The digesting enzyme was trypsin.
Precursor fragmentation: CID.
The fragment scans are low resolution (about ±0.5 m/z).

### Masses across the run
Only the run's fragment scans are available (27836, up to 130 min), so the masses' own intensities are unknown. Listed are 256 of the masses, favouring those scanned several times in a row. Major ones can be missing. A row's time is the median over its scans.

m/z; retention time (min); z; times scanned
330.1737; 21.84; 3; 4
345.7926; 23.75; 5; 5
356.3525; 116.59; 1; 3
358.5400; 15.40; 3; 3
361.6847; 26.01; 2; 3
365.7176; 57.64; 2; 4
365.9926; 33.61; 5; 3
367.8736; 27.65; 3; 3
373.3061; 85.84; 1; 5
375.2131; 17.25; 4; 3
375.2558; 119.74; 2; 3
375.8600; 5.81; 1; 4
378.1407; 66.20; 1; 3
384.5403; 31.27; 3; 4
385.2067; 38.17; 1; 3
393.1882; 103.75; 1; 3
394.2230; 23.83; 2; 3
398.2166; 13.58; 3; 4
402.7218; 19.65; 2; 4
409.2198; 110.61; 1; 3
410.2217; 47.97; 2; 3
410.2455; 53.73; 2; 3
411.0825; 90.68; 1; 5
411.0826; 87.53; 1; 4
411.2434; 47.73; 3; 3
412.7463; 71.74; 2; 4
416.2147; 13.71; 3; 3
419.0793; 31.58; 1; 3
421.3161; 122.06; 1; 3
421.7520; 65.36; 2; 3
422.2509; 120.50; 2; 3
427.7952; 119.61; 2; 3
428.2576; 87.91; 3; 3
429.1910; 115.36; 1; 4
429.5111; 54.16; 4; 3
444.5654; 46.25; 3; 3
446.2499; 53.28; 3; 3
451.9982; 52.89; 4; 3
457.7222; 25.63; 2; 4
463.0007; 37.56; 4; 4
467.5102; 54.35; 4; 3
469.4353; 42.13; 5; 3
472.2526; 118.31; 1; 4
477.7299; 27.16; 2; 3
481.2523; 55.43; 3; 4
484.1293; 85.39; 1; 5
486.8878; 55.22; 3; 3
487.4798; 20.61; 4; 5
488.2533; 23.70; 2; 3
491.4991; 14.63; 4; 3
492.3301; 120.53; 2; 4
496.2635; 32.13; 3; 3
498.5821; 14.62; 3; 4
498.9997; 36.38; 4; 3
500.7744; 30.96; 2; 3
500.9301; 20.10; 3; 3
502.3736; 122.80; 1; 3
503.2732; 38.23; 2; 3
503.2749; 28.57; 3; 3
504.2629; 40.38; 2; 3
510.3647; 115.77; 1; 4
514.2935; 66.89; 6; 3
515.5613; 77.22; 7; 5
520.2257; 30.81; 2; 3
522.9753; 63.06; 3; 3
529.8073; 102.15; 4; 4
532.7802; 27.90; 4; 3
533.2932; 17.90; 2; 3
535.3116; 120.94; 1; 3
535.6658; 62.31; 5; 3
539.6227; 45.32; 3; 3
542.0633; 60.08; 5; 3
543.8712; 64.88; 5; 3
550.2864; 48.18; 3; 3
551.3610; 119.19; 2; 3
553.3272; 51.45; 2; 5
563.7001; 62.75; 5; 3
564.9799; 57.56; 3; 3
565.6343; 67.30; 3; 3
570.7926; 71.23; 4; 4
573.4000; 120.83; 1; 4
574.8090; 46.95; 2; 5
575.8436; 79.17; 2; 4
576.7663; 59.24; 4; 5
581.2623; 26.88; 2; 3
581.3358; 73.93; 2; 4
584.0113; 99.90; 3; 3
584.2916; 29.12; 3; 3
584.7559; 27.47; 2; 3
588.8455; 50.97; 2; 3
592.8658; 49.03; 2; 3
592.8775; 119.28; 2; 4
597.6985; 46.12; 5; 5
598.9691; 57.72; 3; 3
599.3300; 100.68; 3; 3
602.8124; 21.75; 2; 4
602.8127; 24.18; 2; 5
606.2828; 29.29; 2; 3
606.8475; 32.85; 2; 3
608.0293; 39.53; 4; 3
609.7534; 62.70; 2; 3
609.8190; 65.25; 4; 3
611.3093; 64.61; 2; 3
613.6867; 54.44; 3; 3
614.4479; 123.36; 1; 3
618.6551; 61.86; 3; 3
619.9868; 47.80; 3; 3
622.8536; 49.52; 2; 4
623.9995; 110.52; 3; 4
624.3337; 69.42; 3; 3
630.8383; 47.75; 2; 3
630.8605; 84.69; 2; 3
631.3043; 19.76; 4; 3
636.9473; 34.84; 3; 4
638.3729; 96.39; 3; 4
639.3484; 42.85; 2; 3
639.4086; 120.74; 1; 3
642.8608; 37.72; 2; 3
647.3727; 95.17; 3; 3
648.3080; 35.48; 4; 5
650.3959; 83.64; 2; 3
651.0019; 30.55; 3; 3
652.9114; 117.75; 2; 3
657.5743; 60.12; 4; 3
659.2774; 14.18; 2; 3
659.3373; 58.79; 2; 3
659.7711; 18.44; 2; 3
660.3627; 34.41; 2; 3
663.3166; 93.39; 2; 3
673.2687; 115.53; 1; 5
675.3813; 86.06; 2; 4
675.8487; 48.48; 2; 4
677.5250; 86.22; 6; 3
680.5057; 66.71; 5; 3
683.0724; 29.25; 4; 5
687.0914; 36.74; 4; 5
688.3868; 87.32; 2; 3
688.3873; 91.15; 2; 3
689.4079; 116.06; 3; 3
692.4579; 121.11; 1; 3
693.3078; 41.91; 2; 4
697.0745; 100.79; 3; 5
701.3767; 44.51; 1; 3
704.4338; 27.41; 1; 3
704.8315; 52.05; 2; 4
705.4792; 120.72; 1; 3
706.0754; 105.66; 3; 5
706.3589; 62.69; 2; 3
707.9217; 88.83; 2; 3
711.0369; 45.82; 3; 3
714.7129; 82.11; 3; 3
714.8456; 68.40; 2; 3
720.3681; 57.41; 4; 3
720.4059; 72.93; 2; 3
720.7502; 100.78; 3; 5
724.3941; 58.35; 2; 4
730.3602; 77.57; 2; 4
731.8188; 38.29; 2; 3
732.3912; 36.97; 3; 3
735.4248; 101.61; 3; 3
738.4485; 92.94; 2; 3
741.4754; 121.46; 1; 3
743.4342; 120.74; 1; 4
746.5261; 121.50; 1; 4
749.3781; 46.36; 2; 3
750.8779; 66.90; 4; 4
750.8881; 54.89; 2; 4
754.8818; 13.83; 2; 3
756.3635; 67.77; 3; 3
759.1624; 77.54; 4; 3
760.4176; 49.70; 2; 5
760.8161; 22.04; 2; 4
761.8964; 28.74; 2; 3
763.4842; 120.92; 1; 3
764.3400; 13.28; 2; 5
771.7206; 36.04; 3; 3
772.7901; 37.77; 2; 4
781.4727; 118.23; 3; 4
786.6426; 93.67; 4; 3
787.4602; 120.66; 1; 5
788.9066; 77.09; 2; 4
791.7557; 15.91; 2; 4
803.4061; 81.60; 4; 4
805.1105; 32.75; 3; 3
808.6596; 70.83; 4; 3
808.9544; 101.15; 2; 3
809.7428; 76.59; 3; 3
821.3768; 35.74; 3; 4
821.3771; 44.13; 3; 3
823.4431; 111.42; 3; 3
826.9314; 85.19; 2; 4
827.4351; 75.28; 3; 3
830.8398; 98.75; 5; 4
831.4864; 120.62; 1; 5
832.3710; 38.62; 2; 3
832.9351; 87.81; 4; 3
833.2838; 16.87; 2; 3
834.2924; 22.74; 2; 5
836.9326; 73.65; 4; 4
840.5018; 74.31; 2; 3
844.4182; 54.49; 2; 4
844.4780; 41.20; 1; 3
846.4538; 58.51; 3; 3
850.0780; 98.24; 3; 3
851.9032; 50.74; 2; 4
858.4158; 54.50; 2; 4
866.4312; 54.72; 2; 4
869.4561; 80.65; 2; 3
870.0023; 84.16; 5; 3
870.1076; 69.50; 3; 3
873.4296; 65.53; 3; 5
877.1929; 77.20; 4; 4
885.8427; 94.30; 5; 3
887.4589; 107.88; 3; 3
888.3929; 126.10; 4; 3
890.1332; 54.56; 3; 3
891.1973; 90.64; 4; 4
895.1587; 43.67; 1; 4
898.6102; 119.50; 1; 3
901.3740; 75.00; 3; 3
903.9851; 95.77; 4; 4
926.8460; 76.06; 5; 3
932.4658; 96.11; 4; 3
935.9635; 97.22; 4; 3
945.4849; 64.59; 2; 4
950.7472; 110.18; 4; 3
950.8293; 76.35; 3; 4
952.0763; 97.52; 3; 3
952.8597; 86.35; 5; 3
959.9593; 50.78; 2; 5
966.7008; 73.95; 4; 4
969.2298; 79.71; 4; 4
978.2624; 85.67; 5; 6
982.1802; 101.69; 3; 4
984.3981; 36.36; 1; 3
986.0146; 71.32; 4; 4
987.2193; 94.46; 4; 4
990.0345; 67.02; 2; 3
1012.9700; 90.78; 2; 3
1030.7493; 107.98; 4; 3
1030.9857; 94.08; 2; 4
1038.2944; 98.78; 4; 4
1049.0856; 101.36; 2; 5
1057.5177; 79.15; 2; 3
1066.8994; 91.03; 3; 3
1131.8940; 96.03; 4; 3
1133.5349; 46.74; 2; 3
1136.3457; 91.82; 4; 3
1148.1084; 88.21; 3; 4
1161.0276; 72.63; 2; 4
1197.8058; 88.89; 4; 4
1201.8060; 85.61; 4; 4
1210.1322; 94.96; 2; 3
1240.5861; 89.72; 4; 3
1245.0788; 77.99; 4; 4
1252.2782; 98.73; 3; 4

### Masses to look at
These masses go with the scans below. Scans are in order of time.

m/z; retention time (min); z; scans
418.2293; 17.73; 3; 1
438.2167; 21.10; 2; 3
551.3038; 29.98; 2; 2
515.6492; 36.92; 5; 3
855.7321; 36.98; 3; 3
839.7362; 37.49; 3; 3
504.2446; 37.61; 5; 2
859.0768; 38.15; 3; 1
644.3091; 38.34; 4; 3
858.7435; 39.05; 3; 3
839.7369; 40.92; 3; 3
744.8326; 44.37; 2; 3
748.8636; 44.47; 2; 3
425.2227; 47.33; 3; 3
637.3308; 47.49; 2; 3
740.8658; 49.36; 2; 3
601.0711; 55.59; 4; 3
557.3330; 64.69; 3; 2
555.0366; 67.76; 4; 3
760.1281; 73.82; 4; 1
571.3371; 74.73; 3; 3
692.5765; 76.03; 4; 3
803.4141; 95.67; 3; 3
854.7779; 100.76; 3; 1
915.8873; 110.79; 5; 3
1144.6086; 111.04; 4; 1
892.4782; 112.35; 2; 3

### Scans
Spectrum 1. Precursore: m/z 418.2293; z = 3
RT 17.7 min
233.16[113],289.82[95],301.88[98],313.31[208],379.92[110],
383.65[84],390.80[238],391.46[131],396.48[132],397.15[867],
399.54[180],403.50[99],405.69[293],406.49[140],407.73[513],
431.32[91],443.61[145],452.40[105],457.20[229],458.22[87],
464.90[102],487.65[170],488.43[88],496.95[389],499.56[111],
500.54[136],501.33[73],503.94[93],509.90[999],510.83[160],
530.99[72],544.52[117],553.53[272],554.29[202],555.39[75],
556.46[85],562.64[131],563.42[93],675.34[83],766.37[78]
Peak identities:
ion	m/z
y3+	407.73
b4+	487.65
y8++	496.95
y9++	553.53
y6+	766.37
Interpretation: FLLLPDM[Oxidation]M[Oxidation]IK (45%); or FLREEM[Oxidation]GVKK (15%)

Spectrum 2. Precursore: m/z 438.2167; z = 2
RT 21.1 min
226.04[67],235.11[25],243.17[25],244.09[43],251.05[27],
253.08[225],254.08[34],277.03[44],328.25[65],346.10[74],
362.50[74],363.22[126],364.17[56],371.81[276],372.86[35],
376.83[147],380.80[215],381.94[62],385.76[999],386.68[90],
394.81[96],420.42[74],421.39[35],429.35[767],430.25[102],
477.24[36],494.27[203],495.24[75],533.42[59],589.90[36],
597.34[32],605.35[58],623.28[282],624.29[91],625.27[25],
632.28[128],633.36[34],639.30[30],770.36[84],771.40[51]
Peak identities:
ion	m/z
b2-H2O+	226.04
y2-H2O+	235.11
b2+	244.09
y2+	253.08
b3-H2O+	363.22
y6-H2O++	371.81
y6++	380.80
b6++	385.76
parent-H2O++	429.35
b4+	494.27
b5-H2O+	605.35
b5+	623.28
b5+ M+1	624.29
y5+	632.28
y5+ M+1	633.36
b6+	770.36
b6+ M+1	771.40
Interpretation: DKHLEFS (98%)

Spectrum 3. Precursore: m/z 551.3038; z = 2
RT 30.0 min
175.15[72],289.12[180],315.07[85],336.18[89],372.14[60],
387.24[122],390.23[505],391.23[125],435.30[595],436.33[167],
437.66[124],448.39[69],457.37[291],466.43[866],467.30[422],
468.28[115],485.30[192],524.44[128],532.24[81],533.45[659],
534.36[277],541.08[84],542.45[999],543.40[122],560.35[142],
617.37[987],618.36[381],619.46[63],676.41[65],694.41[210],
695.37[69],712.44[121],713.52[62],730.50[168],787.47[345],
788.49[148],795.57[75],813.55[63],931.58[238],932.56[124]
Peak identities:
ion	m/z
y1+	175.15
y3+	289.12
b4+	315.07
y4+	390.23
y4+ M+1	391.23
y10-H2O++ or a6+	457.37
y10++	466.43
b6+	485.30
parent-H2O++	542.45
y5+	560.35
y6+	617.37
y6+ M+1	618.36
b8-H2O+	694.41
b8+	712.44
y7+	730.50
y8+	787.47
y8+ M+1	788.49
b9-H2O+	795.57
b9+	813.55
y10+	931.58
y10+ M+1	932.56
Interpretation: GIGSGLGK[Acetyl]TGGR (99%)

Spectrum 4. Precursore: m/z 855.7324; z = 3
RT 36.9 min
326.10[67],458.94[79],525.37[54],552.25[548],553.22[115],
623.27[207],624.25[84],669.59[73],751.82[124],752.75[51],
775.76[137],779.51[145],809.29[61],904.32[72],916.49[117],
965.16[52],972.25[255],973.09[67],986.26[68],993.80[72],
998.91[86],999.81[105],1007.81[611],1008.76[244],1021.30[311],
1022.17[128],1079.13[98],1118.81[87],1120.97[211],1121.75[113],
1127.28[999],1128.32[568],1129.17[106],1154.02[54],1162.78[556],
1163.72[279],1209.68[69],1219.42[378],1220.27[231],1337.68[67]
Peak identities:
ion	m/z
y2+	326.10
y7++	458.94
b5+	525.37
y4+	552.25
y4+ M+1	553.22
y5+	623.27
y5+ M+1	624.25
y10++	669.59
y18+++ or b13-H2O++	751.82
y19+++	775.76
y6+	779.51
y14++	904.32
y7+	916.49
b16++	972.25
b17-H2O++ or b17-NH3++	998.91
b17++	1007.81
y16++	1021.30
b19++	1120.97
y18++	1127.28
y19++	1162.78
y20++	1219.42
y10+	1337.68
Interpretation: KLAPDAYNNQIEYEHRAPEC[Trioxidation]R (85%)

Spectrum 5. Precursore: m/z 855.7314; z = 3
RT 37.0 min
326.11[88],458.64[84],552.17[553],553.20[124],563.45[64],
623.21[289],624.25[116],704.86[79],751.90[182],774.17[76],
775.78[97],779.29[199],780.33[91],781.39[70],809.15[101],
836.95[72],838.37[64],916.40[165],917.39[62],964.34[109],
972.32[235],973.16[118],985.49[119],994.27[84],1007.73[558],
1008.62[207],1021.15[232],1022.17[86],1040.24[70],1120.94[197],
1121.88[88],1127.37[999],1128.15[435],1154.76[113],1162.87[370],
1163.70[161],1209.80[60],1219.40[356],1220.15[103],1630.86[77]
Same precursor as scan 4 and at about the same time. The peaks in common include that scan's y5+, y6+, y7+, y7++, y16++, y18++, y19++ and y20++.
Peak identities:
ion	m/z
y2+	326.11
y7++	458.64
y4+	552.17
y4+ M+1	553.20
y5+	623.21
y5+ M+1	624.25
y18+++ or b13-H2O++	751.90
y6+	779.29
y6+ M+1	780.33
y7+	916.40
y7+ M+1	917.39
b16++	972.32
y15++	985.49
b17++	1007.73
y16++	1021.15
b19++	1120.94
y18++	1127.37
y19++	1162.87
y20++	1219.40
Interpretation: KLAPDAYNNQIEYEHRAPEC[Trioxidation]R (85%)

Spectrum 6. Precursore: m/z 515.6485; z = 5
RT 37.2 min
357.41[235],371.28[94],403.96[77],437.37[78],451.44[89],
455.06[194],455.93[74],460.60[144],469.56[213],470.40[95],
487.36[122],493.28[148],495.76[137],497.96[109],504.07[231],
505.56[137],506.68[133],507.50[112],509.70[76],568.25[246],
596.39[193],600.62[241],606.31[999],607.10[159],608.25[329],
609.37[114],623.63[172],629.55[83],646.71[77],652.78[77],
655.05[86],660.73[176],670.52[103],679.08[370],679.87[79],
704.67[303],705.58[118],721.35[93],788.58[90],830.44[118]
Peak identities:
ion	m/z
b8++	437.37
y13+++ or a6+	568.25
b6+	596.39
b12-H2O++	670.52
b12++	679.08
b18+++	704.67
Interpretation: KLAPDAYNNQIEYEHRAPEC[Carbamidomethyl]R (75%)

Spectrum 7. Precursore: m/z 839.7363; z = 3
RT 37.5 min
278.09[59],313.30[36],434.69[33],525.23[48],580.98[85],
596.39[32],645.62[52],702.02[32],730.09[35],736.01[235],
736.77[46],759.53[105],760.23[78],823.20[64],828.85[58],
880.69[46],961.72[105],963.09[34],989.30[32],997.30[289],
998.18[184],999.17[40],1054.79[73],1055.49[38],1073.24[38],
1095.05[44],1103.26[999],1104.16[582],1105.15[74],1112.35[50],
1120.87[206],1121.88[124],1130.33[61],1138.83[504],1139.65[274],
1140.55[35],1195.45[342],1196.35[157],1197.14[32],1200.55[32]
Relative to scan 5, this peptide measures about 47.99 Da lighter. Recurring here: that scan's b19++. Shifted by that mass, divided by the ion's charge: that scan's y2+ to 278.09, y7++ to 434.69, y15++ to 961.72, y18++ to 1103.26, y19++ to 1138.83.
Peak identities:
ion	m/z
y2+	278.09
b3+	313.30
y7++	434.69
b5+	525.23
y9++ or y14-H2O+++	580.98
b6+	596.39
y11++	702.02
y18+++	736.01
b7+ or y19+++	759.53
y15++	961.72
b16-H2O++	963.09
y8+ or y16++	997.30
y18++	1103.26
b19++	1120.87
y19++	1138.83
y20++	1195.45
Interpretation: KLAPDAYNNQIEYEHRAPECR (99%)

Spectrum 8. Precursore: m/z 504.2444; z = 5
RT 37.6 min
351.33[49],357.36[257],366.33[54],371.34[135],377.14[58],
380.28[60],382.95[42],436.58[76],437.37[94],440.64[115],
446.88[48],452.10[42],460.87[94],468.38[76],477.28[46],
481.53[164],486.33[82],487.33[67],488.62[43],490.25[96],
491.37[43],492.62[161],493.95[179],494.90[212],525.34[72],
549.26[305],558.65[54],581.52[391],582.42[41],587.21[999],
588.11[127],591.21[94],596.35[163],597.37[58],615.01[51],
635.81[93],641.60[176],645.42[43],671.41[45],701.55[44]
Peak identities:
ion	m/z
b8++	437.37
b5+	525.34
y13+++ or b10-H2O++	549.26
y14+++	587.21
b6+	596.35
b6+ M+1	597.37
b11++	615.01
y15+++	641.60
y10++	645.42
Interpretation: KLAPDAYNNQIEYEHRAPECR (55%)

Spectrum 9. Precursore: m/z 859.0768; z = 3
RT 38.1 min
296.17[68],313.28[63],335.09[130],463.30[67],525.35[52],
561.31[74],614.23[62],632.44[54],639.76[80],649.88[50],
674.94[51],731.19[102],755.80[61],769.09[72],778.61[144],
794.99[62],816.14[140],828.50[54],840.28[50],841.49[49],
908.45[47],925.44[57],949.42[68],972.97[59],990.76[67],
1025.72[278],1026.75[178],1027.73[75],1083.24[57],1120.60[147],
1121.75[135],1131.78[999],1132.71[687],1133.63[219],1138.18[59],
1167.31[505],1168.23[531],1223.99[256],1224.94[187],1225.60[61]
Peak identities:
ion	m/z
b3-NH3+	296.17
b3+	313.28
y2+	335.09
y7++	463.30
b5+	525.35
y4+	561.31
y5-H2O+	614.23
y5+	632.44
y19+++	778.61
y20+++	816.14
y7+	925.44
y16++	1025.72
y17++	1083.24
b19++	1120.60
y18++	1131.78
y19++	1167.31
y20++	1223.99
Interpretation: KLAPDAYNNQIEYEHRAPEC[Carbamidomethyl]R selected as M+1 (90%)

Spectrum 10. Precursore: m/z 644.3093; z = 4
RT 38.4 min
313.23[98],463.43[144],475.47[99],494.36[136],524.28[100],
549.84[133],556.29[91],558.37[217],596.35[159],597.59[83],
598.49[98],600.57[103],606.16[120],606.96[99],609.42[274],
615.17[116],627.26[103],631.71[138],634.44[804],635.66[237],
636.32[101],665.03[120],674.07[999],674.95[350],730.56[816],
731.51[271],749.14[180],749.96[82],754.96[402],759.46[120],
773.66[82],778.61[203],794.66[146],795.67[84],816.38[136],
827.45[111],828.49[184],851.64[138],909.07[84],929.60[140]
Against scan 7, the neutral mass is about 57.02 Da heavier. Recurring here: scan 7's b3+ and b6+. Moved by the same mass, divided by the ion's charge: scan 7's y7++ to 463.43, y11++ to 730.56, y18+++ to 754.96.
Peak identities:
ion	m/z
b3+	313.23
y7++	463.43
b9++	494.36
b10++	558.37
b6+	596.35
y9++	609.42
b11++ or y5-NH3+	615.17
y10++	674.07
y11++	730.56
y18+++	754.96
b7+	759.46
y19+++	778.61
y12++	794.66
y20+++ or b14-H2O++	816.38
y13++	851.64
Interpretation: KLAPDAYNNQIEYEHRAPEC[Carbamidomethyl]R (99%)

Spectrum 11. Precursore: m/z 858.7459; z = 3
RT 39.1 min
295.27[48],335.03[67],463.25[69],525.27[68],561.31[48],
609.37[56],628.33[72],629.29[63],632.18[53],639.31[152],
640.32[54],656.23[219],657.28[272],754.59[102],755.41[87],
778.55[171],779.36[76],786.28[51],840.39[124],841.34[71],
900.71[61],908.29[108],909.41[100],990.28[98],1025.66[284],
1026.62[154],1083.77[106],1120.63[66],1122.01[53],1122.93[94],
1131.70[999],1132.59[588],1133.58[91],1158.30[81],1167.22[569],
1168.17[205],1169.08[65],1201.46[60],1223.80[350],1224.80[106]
The same neutral mass as scan 10, at another charge. Recurring here: scan 10's y7++, y9++ and y19+++.
Peak identities:
ion	m/z
b3-H2O+	295.27
y2+	335.03
y7++	463.25
b5+	525.27
y4+	561.31
y9++	609.37
y5+	632.18
y19+++	778.55
y14++ or y7-NH3+	908.29
y15++	990.28
y16++	1025.66
b19++	1120.63
y18-H2O++ or y18-NH3++	1122.93
y18++	1131.70
y19-H2O++	1158.30
y19++	1167.22
y20++	1223.80
Interpretation: KLAPDAYNNQIEYEHRAPEC[Carbamidomethyl]R (99%)

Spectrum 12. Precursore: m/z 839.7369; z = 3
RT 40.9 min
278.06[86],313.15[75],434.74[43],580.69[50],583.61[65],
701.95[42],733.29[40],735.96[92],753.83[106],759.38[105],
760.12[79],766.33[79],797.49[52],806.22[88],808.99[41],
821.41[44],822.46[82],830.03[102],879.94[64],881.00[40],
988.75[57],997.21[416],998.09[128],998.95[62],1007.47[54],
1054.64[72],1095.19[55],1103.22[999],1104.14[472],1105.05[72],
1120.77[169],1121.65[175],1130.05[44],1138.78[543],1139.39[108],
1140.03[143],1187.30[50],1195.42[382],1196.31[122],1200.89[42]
Same precursor as scan 7, but 3 min later. Shared peaks include scan 7's b19++, y2+, y7++, y11++, y18++, y18+++, y19++ and y20++.
Peak identities:
ion	m/z
y2+	278.06
b3+	313.15
y7++	434.74
y9++	580.69
y11++	701.95
y18+++	735.96
b7+	759.38
y14++	879.94
y8+ or y16++	997.21
b17++	1007.47
y17++	1054.64
y18++	1103.22
b19++	1120.77
y19++	1138.78
y20++	1195.42
Interpretation: KLAPDAYNNQIEYEHRAPECR (99%)

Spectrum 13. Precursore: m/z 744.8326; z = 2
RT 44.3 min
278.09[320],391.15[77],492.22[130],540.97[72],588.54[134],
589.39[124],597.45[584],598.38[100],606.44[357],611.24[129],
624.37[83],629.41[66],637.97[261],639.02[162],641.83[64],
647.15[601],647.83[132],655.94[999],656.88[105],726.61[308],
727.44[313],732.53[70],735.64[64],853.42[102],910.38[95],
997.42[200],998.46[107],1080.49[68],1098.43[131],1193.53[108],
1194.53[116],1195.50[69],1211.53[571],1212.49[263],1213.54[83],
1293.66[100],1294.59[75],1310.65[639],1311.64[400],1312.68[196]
Peak identities:
ion	m/z
y2+	278.09
y3+	391.15
y4+	492.22
b11++	606.44
b5+	611.24
b12++	655.94
parent-H2O++	735.64
b7+	853.42
b8+	910.38
b9+	997.42
b9+ M+1	998.46
b10-H2O+	1080.49
b10+	1098.43
b11-H2O+	1193.53
b11-NH3+	1194.53
b11-NH3+ M+1	1195.50
b11+	1211.53
b11+ M+1	1212.49
b12-NH3+	1293.66
b12-NH3+ M+1	1294.59
b12+	1310.65
b12+ M+1	1311.64
Interpretation: DLHNMQNGSTLVC[Carbamidomethyl] (99%)

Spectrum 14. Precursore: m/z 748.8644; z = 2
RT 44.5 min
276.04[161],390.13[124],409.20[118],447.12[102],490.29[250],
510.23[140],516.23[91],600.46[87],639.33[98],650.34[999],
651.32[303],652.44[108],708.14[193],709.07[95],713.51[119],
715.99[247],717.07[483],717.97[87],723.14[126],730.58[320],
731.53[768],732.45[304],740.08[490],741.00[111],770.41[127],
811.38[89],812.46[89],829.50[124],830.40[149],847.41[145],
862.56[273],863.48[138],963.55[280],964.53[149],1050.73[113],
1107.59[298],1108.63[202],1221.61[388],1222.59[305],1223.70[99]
Peak identities:
ion	m/z
b2+ or y2+	276.04
b3+	390.13
b4+	447.12
y4+	490.29
b5-H2O+	516.23
y5+	650.34
y5+ M+1	651.32
parent-H2O++	740.08
b8-NH3+	830.40
b8+	847.41
y7+	862.56
y7+ M+1	863.48
y8+	963.55
y8+ M+1	964.53
y10+	1107.59
y10+ M+1	1108.63
y11+	1221.61
y11+ M+1	1222.59
Interpretation: M[Oxidation]QNGSTLVC[Carbamidomethyl]TLTR (99%)

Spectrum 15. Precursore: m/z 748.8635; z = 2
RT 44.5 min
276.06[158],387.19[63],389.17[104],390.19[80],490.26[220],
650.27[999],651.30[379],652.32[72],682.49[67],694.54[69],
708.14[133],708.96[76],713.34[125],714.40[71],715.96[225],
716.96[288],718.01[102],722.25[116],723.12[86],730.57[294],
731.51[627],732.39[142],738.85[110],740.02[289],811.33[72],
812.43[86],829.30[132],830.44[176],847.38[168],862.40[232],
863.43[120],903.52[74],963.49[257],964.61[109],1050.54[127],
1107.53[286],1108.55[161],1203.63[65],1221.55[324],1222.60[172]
The same precursor as scan 14 and at about the same time. Recurring here: that scan's b8+, y4+, y5+, y7+, y8+, y10+ and y11+.
Peak identities:
ion	m/z
b2+ or y2+	276.06
y3+	389.17
y4+	490.26
y5+	650.27
y5+ M+1	651.30
parent-H2O++	740.02
b8-H2O+	829.30
b8+	847.38
y7+	862.40
y7+ M+1	863.43
y8+	963.49
y8+ M+1	964.61
y9+	1050.54
y10+	1107.53
y10+ M+1	1108.55
y11+	1221.55
y11+ M+1	1222.60
Interpretation: M[Oxidation]QNGSTLVC[Carbamidomethyl]TLTR (99%)

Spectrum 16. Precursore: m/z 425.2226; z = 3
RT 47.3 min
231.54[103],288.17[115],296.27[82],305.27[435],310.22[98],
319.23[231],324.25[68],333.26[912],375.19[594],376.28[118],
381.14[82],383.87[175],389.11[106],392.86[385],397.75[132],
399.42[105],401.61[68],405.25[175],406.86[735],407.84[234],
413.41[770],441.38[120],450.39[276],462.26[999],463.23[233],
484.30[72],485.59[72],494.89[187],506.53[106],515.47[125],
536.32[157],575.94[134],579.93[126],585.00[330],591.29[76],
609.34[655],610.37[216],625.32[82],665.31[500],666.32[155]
Peak identities:
ion	m/z
y2+	288.17
y5++	305.27
b5++	333.26
y3+	375.19
y3+ M+1	376.28
b6-H2O++	397.75
b6++	406.86
b7-H2O++	441.38
b7++	450.39
y4+	462.26
y4+ M+1	463.23
y8++	494.89
b4+	536.32
y9++	579.93
y5-H2O+	591.29
y5+	609.34
y5+ M+1	610.37
b5+	665.31
b5+ M+1	666.32
Interpretation: DK[Acetyl]HLEFSSLR (99%)

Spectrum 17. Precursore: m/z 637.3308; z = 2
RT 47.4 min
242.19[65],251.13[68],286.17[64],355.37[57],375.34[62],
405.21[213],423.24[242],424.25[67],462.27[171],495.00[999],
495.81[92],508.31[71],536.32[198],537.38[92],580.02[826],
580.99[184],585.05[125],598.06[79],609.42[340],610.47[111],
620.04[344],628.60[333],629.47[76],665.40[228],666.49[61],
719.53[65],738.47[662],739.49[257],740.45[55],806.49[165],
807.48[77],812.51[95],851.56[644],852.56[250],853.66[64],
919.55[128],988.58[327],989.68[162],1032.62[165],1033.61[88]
Same neutral mass as scan 16, in a different charge state and at about the same time. The peaks in common include that scan's b4+, b5+, y3+, y4+, y5+, y8++ and y9++.
Peak identities:
ion	m/z
b2+	286.17
y3+	375.34
b3-H2O+	405.21
b3+	423.24
b3+ M+1	424.25
y4+	462.27
y8++	495.00
a4+	508.31
b4+	536.32
b4+ M+1	537.38
y9++	580.02
y5+	609.42
y5+ M+1	610.47
parent-H2O++	628.60
b5+	665.40
b5+ M+1	666.49
y6+	738.47
y6+ M+1	739.49
b6+	812.51
y7+	851.56
y7+ M+1	852.56
y8+	988.58
y8+ M+1	989.68
Interpretation: DK[Acetyl]HLEFSSLR (98%)

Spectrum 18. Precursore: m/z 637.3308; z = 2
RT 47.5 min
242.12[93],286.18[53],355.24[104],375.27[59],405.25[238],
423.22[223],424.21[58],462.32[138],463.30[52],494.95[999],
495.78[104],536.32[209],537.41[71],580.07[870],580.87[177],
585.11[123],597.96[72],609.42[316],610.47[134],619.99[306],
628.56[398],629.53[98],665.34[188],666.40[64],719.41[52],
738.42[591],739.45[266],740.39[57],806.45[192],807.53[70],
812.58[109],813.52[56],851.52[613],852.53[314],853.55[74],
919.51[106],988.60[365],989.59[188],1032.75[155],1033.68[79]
The same precursor as scan 17 and at about the same time. Recurring here: that scan's y3+, y4+, y5+, y6+, y7+, y8+, y8++ and y9++.
Peak identities:
ion	m/z
b2+	286.18
y3+	375.27
b3-H2O+	405.25
b3+	423.22
b3+ M+1	424.21
y4+	462.32
y4+ M+1	463.30
y8++	494.95
b4+	536.32
b4+ M+1	537.41
y9++	580.07
y5+	609.42
y5+ M+1	610.47
parent-H2O++	628.56
b5+	665.34
b5+ M+1	666.40
y6+	738.42
y6+ M+1	739.45
b6+	812.58
b6+ M+1	813.52
y7+	851.52
y7+ M+1	852.53
y8+	988.60
y8+ M+1	989.59
Interpretation: DK[Acetyl]HLEFSSLR (98%)

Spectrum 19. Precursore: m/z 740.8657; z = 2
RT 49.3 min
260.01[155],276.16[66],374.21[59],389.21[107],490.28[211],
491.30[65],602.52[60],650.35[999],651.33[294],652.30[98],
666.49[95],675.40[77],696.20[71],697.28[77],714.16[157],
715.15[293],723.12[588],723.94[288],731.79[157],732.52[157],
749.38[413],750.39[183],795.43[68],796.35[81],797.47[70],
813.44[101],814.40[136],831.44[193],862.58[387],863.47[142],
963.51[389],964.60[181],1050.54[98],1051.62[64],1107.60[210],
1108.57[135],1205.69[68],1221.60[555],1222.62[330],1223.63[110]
Against scan 15, the neutral mass is about 16.00 Da lighter. Recurring here: scan 15's y3+, y4+, y5+, y7+, y8+, y9+, y10+ and y11+. Moved by the same mass: that scan's b8+ to 831.44.
Peak identities:
ion	m/z
b2+	260.01
y2+	276.16
b3+	374.21
y3+	389.21
y4+	490.28
y4+ M+1	491.30
y11-H2O++	602.52
y5+	650.35
y5+ M+1	651.33
y12-H2O++	666.49
y12++	675.40
parent-H2O++	731.79
y6+	749.38
y6+ M+1	750.39
b8-H2O+	813.44
b8-NH3+	814.40
b8+	831.44
y7+	862.58
y7+ M+1	863.47
y8+	963.51
y8+ M+1	964.60
y9+	1050.54
y9+ M+1	1051.62
y10+	1107.60
y10+ M+1	1108.57
b11+	1205.69
y11+	1221.60
y11+ M+1	1222.62
Interpretation: MQNGSTLVC[Carbamidomethyl]TLTR (99%)

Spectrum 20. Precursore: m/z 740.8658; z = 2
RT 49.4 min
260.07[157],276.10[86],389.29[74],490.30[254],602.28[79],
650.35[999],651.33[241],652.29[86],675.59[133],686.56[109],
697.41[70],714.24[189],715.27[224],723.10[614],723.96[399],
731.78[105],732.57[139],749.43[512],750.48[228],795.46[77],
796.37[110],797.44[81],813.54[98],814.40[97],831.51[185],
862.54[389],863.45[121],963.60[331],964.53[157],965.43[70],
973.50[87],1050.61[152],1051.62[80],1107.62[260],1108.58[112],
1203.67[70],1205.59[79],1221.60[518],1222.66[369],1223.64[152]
The same precursor as scan 19 and at about the same time. Recurring here: that scan's y5+, y6+, y7+, y8+, y9+, y10+, y11+ and y12++.
Peak identities:
ion	m/z
b2+	260.07
y2+	276.10
y3+	389.29
y4+	490.30
b6-NH3+	602.28
y5+	650.35
y5+ M+1	651.33
y12++	675.59
b7-NH3+	715.27
parent-H2O++	731.78
y6+	749.43
y6+ M+1	750.48
b8+	831.51
y7+	862.54
y7+ M+1	863.45
y8+	963.60
y8+ M+1	964.53
b9-H2O+	973.50
y9+	1050.61
y9+ M+1	1051.62
y10+	1107.62
y10+ M+1	1108.58
y11-H2O+	1203.67
b11+	1205.59
y11+	1221.60
y11+ M+1	1222.66
Interpretation: MQNGSTLVC[Carbamidomethyl]TLTR (99%)

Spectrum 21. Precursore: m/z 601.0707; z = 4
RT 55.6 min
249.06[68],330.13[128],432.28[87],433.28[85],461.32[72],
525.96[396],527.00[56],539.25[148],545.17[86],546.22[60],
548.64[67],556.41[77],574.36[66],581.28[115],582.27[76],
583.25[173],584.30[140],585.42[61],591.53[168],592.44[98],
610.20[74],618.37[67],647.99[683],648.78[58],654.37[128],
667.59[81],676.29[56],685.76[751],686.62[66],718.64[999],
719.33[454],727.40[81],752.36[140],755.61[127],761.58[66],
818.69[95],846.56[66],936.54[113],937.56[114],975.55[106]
Peak identities: none made
Interpretation: unassigned

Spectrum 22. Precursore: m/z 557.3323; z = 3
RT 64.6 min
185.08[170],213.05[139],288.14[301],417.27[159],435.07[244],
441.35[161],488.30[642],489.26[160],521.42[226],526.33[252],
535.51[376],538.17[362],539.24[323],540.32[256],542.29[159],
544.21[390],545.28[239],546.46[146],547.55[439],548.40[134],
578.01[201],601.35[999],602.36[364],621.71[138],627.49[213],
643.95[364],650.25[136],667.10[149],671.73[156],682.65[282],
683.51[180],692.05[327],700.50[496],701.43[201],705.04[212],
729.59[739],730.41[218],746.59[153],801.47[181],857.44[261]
Peak identities:
ion	m/z
a2+	185.08
b2+	213.05
y2+	288.14
y3+	417.27
y4+	488.30
y4+ M+1	489.26
b10-H2O++	526.33
b10++	535.51
y10++	544.21
y5+	601.35
y5+ M+1	602.36
b12++	627.49
y12++	671.73
b13++	692.05
y6+	700.50
y6+ M+1	701.43
y13++	729.59
y7+	801.47
Interpretation: VIDKKGIDTVLAELR (99%)

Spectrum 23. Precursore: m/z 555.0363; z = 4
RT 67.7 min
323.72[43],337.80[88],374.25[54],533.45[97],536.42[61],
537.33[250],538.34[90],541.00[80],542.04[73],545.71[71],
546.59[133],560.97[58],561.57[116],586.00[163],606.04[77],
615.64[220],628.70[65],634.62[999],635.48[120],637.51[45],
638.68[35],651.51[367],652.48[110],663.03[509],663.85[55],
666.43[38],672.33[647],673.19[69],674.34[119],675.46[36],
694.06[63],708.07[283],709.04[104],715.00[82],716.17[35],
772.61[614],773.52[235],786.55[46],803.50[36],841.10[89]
Peak identities:
ion	m/z
b5++	323.72
y6++	337.80
y4+	374.25
y5+	537.33
y5+ M+1	538.34
b10++	586.00
b15+++	615.64
b16+++	634.62
b11++	651.51
b17+++	672.33
y6+	674.34
y6+ M+1	675.46
b12++	708.07
b18+++	715.00
b13++	772.61
y7+	803.50
b14++	841.10
Interpretation: FRGREPQLDAMLEHYGIKG (99%)

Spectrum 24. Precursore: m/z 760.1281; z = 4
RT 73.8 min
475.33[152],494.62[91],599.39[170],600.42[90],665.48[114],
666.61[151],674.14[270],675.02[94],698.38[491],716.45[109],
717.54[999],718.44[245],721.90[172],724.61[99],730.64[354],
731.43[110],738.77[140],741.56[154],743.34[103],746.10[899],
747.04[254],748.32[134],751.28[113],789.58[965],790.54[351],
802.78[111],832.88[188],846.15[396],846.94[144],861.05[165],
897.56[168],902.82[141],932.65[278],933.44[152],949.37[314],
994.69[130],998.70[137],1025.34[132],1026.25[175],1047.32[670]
Peak identities:
ion	m/z
y4+	599.39
b11++	674.14
y11++	717.54
b12++	730.64
y12++	746.10
b6+	748.32
y13++	789.58
b14++	802.78
y14++	846.15
y15++	902.82
b18++	1025.34
Interpretation: QDLVYEKEDLLISGPGKYPEYNFYR selected as M+1 (40%); or Q[Deamidated]DLVYEKEDLLISGPGKYPEYNFYR (25%)

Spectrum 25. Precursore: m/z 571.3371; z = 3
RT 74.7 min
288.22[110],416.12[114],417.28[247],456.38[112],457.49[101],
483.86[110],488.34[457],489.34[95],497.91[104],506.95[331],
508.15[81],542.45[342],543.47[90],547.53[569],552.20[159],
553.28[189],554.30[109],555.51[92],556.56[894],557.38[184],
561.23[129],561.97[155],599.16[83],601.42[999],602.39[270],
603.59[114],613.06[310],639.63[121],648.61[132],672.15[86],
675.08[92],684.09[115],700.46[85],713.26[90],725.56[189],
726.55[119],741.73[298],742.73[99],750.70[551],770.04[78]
Against scan 22, this peptide measures about 42.01 Da heavier. The peaks in common include that scan's y2+, y3+, y4+, y5+ and y6+. Moved by the same mass, divided by the ion's charge: scan 22's b10++ to 556.56, b12++ to 648.61, b13++ to 713.26, y13++ to 750.70.
Peak identities:
ion	m/z
y2+	288.22
y3+	417.28
b8++	456.38
y4+	488.34
y4+ M+1	489.34
b9++	506.95
b10-H2O++	547.53
b10++	556.56
y5+	601.42
y5+ M+1	602.39
b11++	613.06
b12++	648.61
y6+	700.46
b13++	713.26
y13++	750.70
Interpretation: VIDK[Acetyl]KGIDTVLAELR (55%); or VIDKK[Acetyl]GIDTVLAELR (40%)

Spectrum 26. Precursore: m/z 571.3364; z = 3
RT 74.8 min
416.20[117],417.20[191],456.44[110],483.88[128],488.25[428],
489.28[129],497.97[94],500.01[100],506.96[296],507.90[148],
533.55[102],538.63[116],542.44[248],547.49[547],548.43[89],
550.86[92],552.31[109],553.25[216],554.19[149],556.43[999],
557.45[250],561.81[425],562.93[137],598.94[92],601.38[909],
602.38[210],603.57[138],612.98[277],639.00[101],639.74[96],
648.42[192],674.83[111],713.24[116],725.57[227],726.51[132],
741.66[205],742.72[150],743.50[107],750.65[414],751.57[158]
Relative to scan 22, this peptide measures about 42.01 Da heavier. Shared peaks include scan 22's y3+, y4+ and y5+. Shifted by that mass, divided by the ion's charge: scan 22's b10++ to 556.43, b12++ to 648.42, y13++ to 750.65.
Peak identities:
ion	m/z
y3+	417.20
y4+	488.25
y4+ M+1	489.28
b10-H2O++	547.49
b10++	556.43
y5+	601.38
y5+ M+1	602.38
b11++	612.98
b12++	648.42
y13++	750.65
Interpretation: VIDK[Acetyl]KGIDTVLAELR (60%); or VIDKK[Acetyl]GIDTVLAELR (40%)

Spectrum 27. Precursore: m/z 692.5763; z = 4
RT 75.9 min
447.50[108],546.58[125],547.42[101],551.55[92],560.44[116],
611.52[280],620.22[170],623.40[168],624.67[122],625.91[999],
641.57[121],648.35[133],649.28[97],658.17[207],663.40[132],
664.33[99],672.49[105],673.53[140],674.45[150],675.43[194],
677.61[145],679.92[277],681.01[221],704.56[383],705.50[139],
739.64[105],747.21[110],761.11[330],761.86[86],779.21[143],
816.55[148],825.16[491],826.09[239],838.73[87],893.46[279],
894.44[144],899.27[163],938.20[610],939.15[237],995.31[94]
Peak identities:
ion	m/z
b8++	447.50
b10++	560.44
y10++	611.52
b11++	624.67
y15+++	625.91
b6+	648.35
y11++	704.56
y12++	761.11
b7+	779.21
y13++	825.16
b14++	838.73
b8+	893.46
b8+ M+1	894.44
y15++	938.20
y16++	995.31
Interpretation: YKGLGEMNPEQLWETTMDPESRR (99%)

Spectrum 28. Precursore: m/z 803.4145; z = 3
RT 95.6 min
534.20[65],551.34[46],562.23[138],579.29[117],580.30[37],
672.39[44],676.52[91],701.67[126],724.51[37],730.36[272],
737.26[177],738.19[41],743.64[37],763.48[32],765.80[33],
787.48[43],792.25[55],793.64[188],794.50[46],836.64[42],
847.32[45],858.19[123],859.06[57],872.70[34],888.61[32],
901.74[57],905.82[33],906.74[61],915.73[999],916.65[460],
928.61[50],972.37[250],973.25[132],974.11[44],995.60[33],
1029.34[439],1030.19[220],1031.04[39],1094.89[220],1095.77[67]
Peak identities:
ion	m/z
b5-NH3+	562.23
b5+	579.29
b5+ M+1	580.30
y12++	701.67
y19+++	730.36
y13++	737.26
y14++	793.64
y15++	858.19
y16++	915.73
y8-H2O+	928.61
y17++	972.37
y18++	1029.34
y19++	1094.89
Interpretation: GYMNIDELANLLDVSTQTVRR (90%)

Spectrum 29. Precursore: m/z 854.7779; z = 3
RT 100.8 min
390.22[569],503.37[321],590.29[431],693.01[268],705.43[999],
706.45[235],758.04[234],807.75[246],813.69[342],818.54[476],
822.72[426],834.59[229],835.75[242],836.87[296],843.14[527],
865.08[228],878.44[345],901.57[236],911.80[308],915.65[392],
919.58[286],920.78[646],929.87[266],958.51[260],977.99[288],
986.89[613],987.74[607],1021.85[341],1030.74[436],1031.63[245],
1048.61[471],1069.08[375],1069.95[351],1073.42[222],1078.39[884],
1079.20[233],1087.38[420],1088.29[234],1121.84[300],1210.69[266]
Peak identities:
ion	m/z
y3+	390.22
y4+	503.37
y5+	590.29
y6+	705.43
y6+ M+1	706.45
b13++	758.04
y7+	818.54
b14++	822.72
y8-H2O+	901.57
y8+	919.58
b16++	929.87
b17-H2O++	977.99
b17++	986.89
b18++	1030.74
y9+	1048.61
b19++	1087.38
Interpretation: MQRVTITLDDDLLETLDSLSQR (90%)

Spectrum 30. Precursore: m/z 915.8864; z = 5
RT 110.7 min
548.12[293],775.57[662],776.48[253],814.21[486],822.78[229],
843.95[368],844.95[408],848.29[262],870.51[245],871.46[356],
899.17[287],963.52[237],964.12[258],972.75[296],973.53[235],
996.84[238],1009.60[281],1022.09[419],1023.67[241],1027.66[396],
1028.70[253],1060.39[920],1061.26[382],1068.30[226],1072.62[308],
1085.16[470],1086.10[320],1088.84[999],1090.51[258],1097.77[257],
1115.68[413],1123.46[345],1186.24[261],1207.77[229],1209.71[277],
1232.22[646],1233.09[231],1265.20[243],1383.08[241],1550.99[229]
Peak identities:
ion	m/z
y4+	548.12
b14++ or y13++	775.57
b26+++	964.12
y16++	972.75
y26+++ or b27+++	1009.60
y17++	1022.09
y28+++	1085.16
b32+++	1186.24
b11+	1209.71
Interpretation: LLIEEEAAKLVNPEELKQDAIDAVEQHGIVFIDEIDKIC[Carbamidomethyl]K (90%)

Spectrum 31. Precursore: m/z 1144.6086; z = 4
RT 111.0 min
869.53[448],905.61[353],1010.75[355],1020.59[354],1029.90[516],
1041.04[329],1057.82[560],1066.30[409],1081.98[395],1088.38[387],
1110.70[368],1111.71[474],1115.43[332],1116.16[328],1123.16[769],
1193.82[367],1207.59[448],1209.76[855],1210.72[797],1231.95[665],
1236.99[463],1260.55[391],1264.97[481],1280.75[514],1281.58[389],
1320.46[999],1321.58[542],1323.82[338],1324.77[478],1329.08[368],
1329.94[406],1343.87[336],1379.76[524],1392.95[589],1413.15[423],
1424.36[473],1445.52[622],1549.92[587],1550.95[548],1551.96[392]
Peak identities:
ion	m/z
b8+	869.53
y7+	905.61
y8+	1020.59
b10+	1110.70
b11+	1209.76
b11+ M+1	1210.72
b22++	1231.95
y22++	1264.97
y10+	1280.75
y10+ M+1	1281.58
b12+	1323.82
y11+	1379.76
y24++	1392.95
b26++	1445.52
y13+ or b14+	1549.92
Interpretation: LLIEEEAAKLVNPEELKQDAIDAVEQHGIVFIDEIDKIC[Carbamidomethyl]K (90%)

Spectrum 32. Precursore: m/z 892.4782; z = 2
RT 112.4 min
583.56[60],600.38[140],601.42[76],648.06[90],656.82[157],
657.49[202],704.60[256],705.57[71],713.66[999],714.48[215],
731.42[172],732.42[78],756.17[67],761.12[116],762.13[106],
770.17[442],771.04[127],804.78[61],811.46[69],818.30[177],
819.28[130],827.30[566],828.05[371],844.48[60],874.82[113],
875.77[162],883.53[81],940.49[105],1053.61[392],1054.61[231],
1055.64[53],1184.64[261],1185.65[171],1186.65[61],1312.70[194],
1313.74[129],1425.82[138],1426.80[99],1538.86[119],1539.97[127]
Peak identities:
ion	m/z
y5+	600.38
b13++	713.66
y6+	731.42
y6+ M+1	732.42
b14++	770.17
b8+	811.46
b15++	827.30
y7+	844.48
parent-H2O++	883.53
b9+	940.49
b10+	1053.61
b10+ M+1	1054.61
b11+	1184.64
b11+ M+1	1185.65
b12+	1312.70
b12+ M+1	1313.74
b13+	1425.82
b13+ M+1	1426.80
b14+	1538.86
b14+ M+1	1539.97
Interpretation: SLIAGHMTEIMQLLNL (99%)

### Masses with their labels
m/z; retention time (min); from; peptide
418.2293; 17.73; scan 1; FLLLPDM[Oxidation]M[Oxidation]IK (only a guess)
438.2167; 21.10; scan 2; DKHLEFS
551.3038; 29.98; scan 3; GIGSGLGK[Acetyl]TGGR
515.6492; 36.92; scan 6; KLAPDAYNNQIEYEHRAPEC[Carbamidomethyl]R (uncertain)
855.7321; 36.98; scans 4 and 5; KLAPDAYNNQIEYEHRAPEC[Trioxidation]R
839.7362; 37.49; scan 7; KLAPDAYNNQIEYEHRAPECR
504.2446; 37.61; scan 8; KLAPDAYNNQIEYEHRAPECR (uncertain)
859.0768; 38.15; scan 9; KLAPDAYNNQIEYEHRAPEC[Carbamidomethyl]R selected as M+1
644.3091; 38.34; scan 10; KLAPDAYNNQIEYEHRAPEC[Carbamidomethyl]R
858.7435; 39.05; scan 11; KLAPDAYNNQIEYEHRAPEC[Carbamidomethyl]R
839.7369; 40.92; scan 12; KLAPDAYNNQIEYEHRAPECR
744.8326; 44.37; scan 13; DLHNMQNGSTLVC[Carbamidomethyl]
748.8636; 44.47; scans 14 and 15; M[Oxidation]QNGSTLVC[Carbamidomethyl]TLTR
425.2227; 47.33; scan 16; DK[Acetyl]HLEFSSLR
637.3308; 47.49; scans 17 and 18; DK[Acetyl]HLEFSSLR
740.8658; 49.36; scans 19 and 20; MQNGSTLVC[Carbamidomethyl]TLTR
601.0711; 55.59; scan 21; unlabelled
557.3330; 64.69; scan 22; VIDKKGIDTVLAELR
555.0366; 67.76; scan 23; FRGREPQLDAMLEHYGIKG
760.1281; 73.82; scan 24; QDLVYEKEDLLISGPGKYPEYNFYR selected as M+1 (only a guess)
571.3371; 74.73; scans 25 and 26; VIDK[Acetyl]KGIDTVLAELR (site uncertain)
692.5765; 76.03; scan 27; YKGLGEMNPEQLWETTMDPESRR
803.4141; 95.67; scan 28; GYMNIDELANLLDVSTQTVRR
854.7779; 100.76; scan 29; MQRVTITLDDDLLETLDSLSQR
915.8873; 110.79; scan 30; LLIEEEAAKLVNPEELKQDAIDAVEQHGIVFIDEIDKIC[Carbamidomethyl]K
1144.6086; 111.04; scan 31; LLIEEEAAKLVNPEELKQDAIDAVEQHGIVFIDEIDKIC[Carbamidomethyl]K
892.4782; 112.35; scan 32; SLIAGHMTEIMQLLNL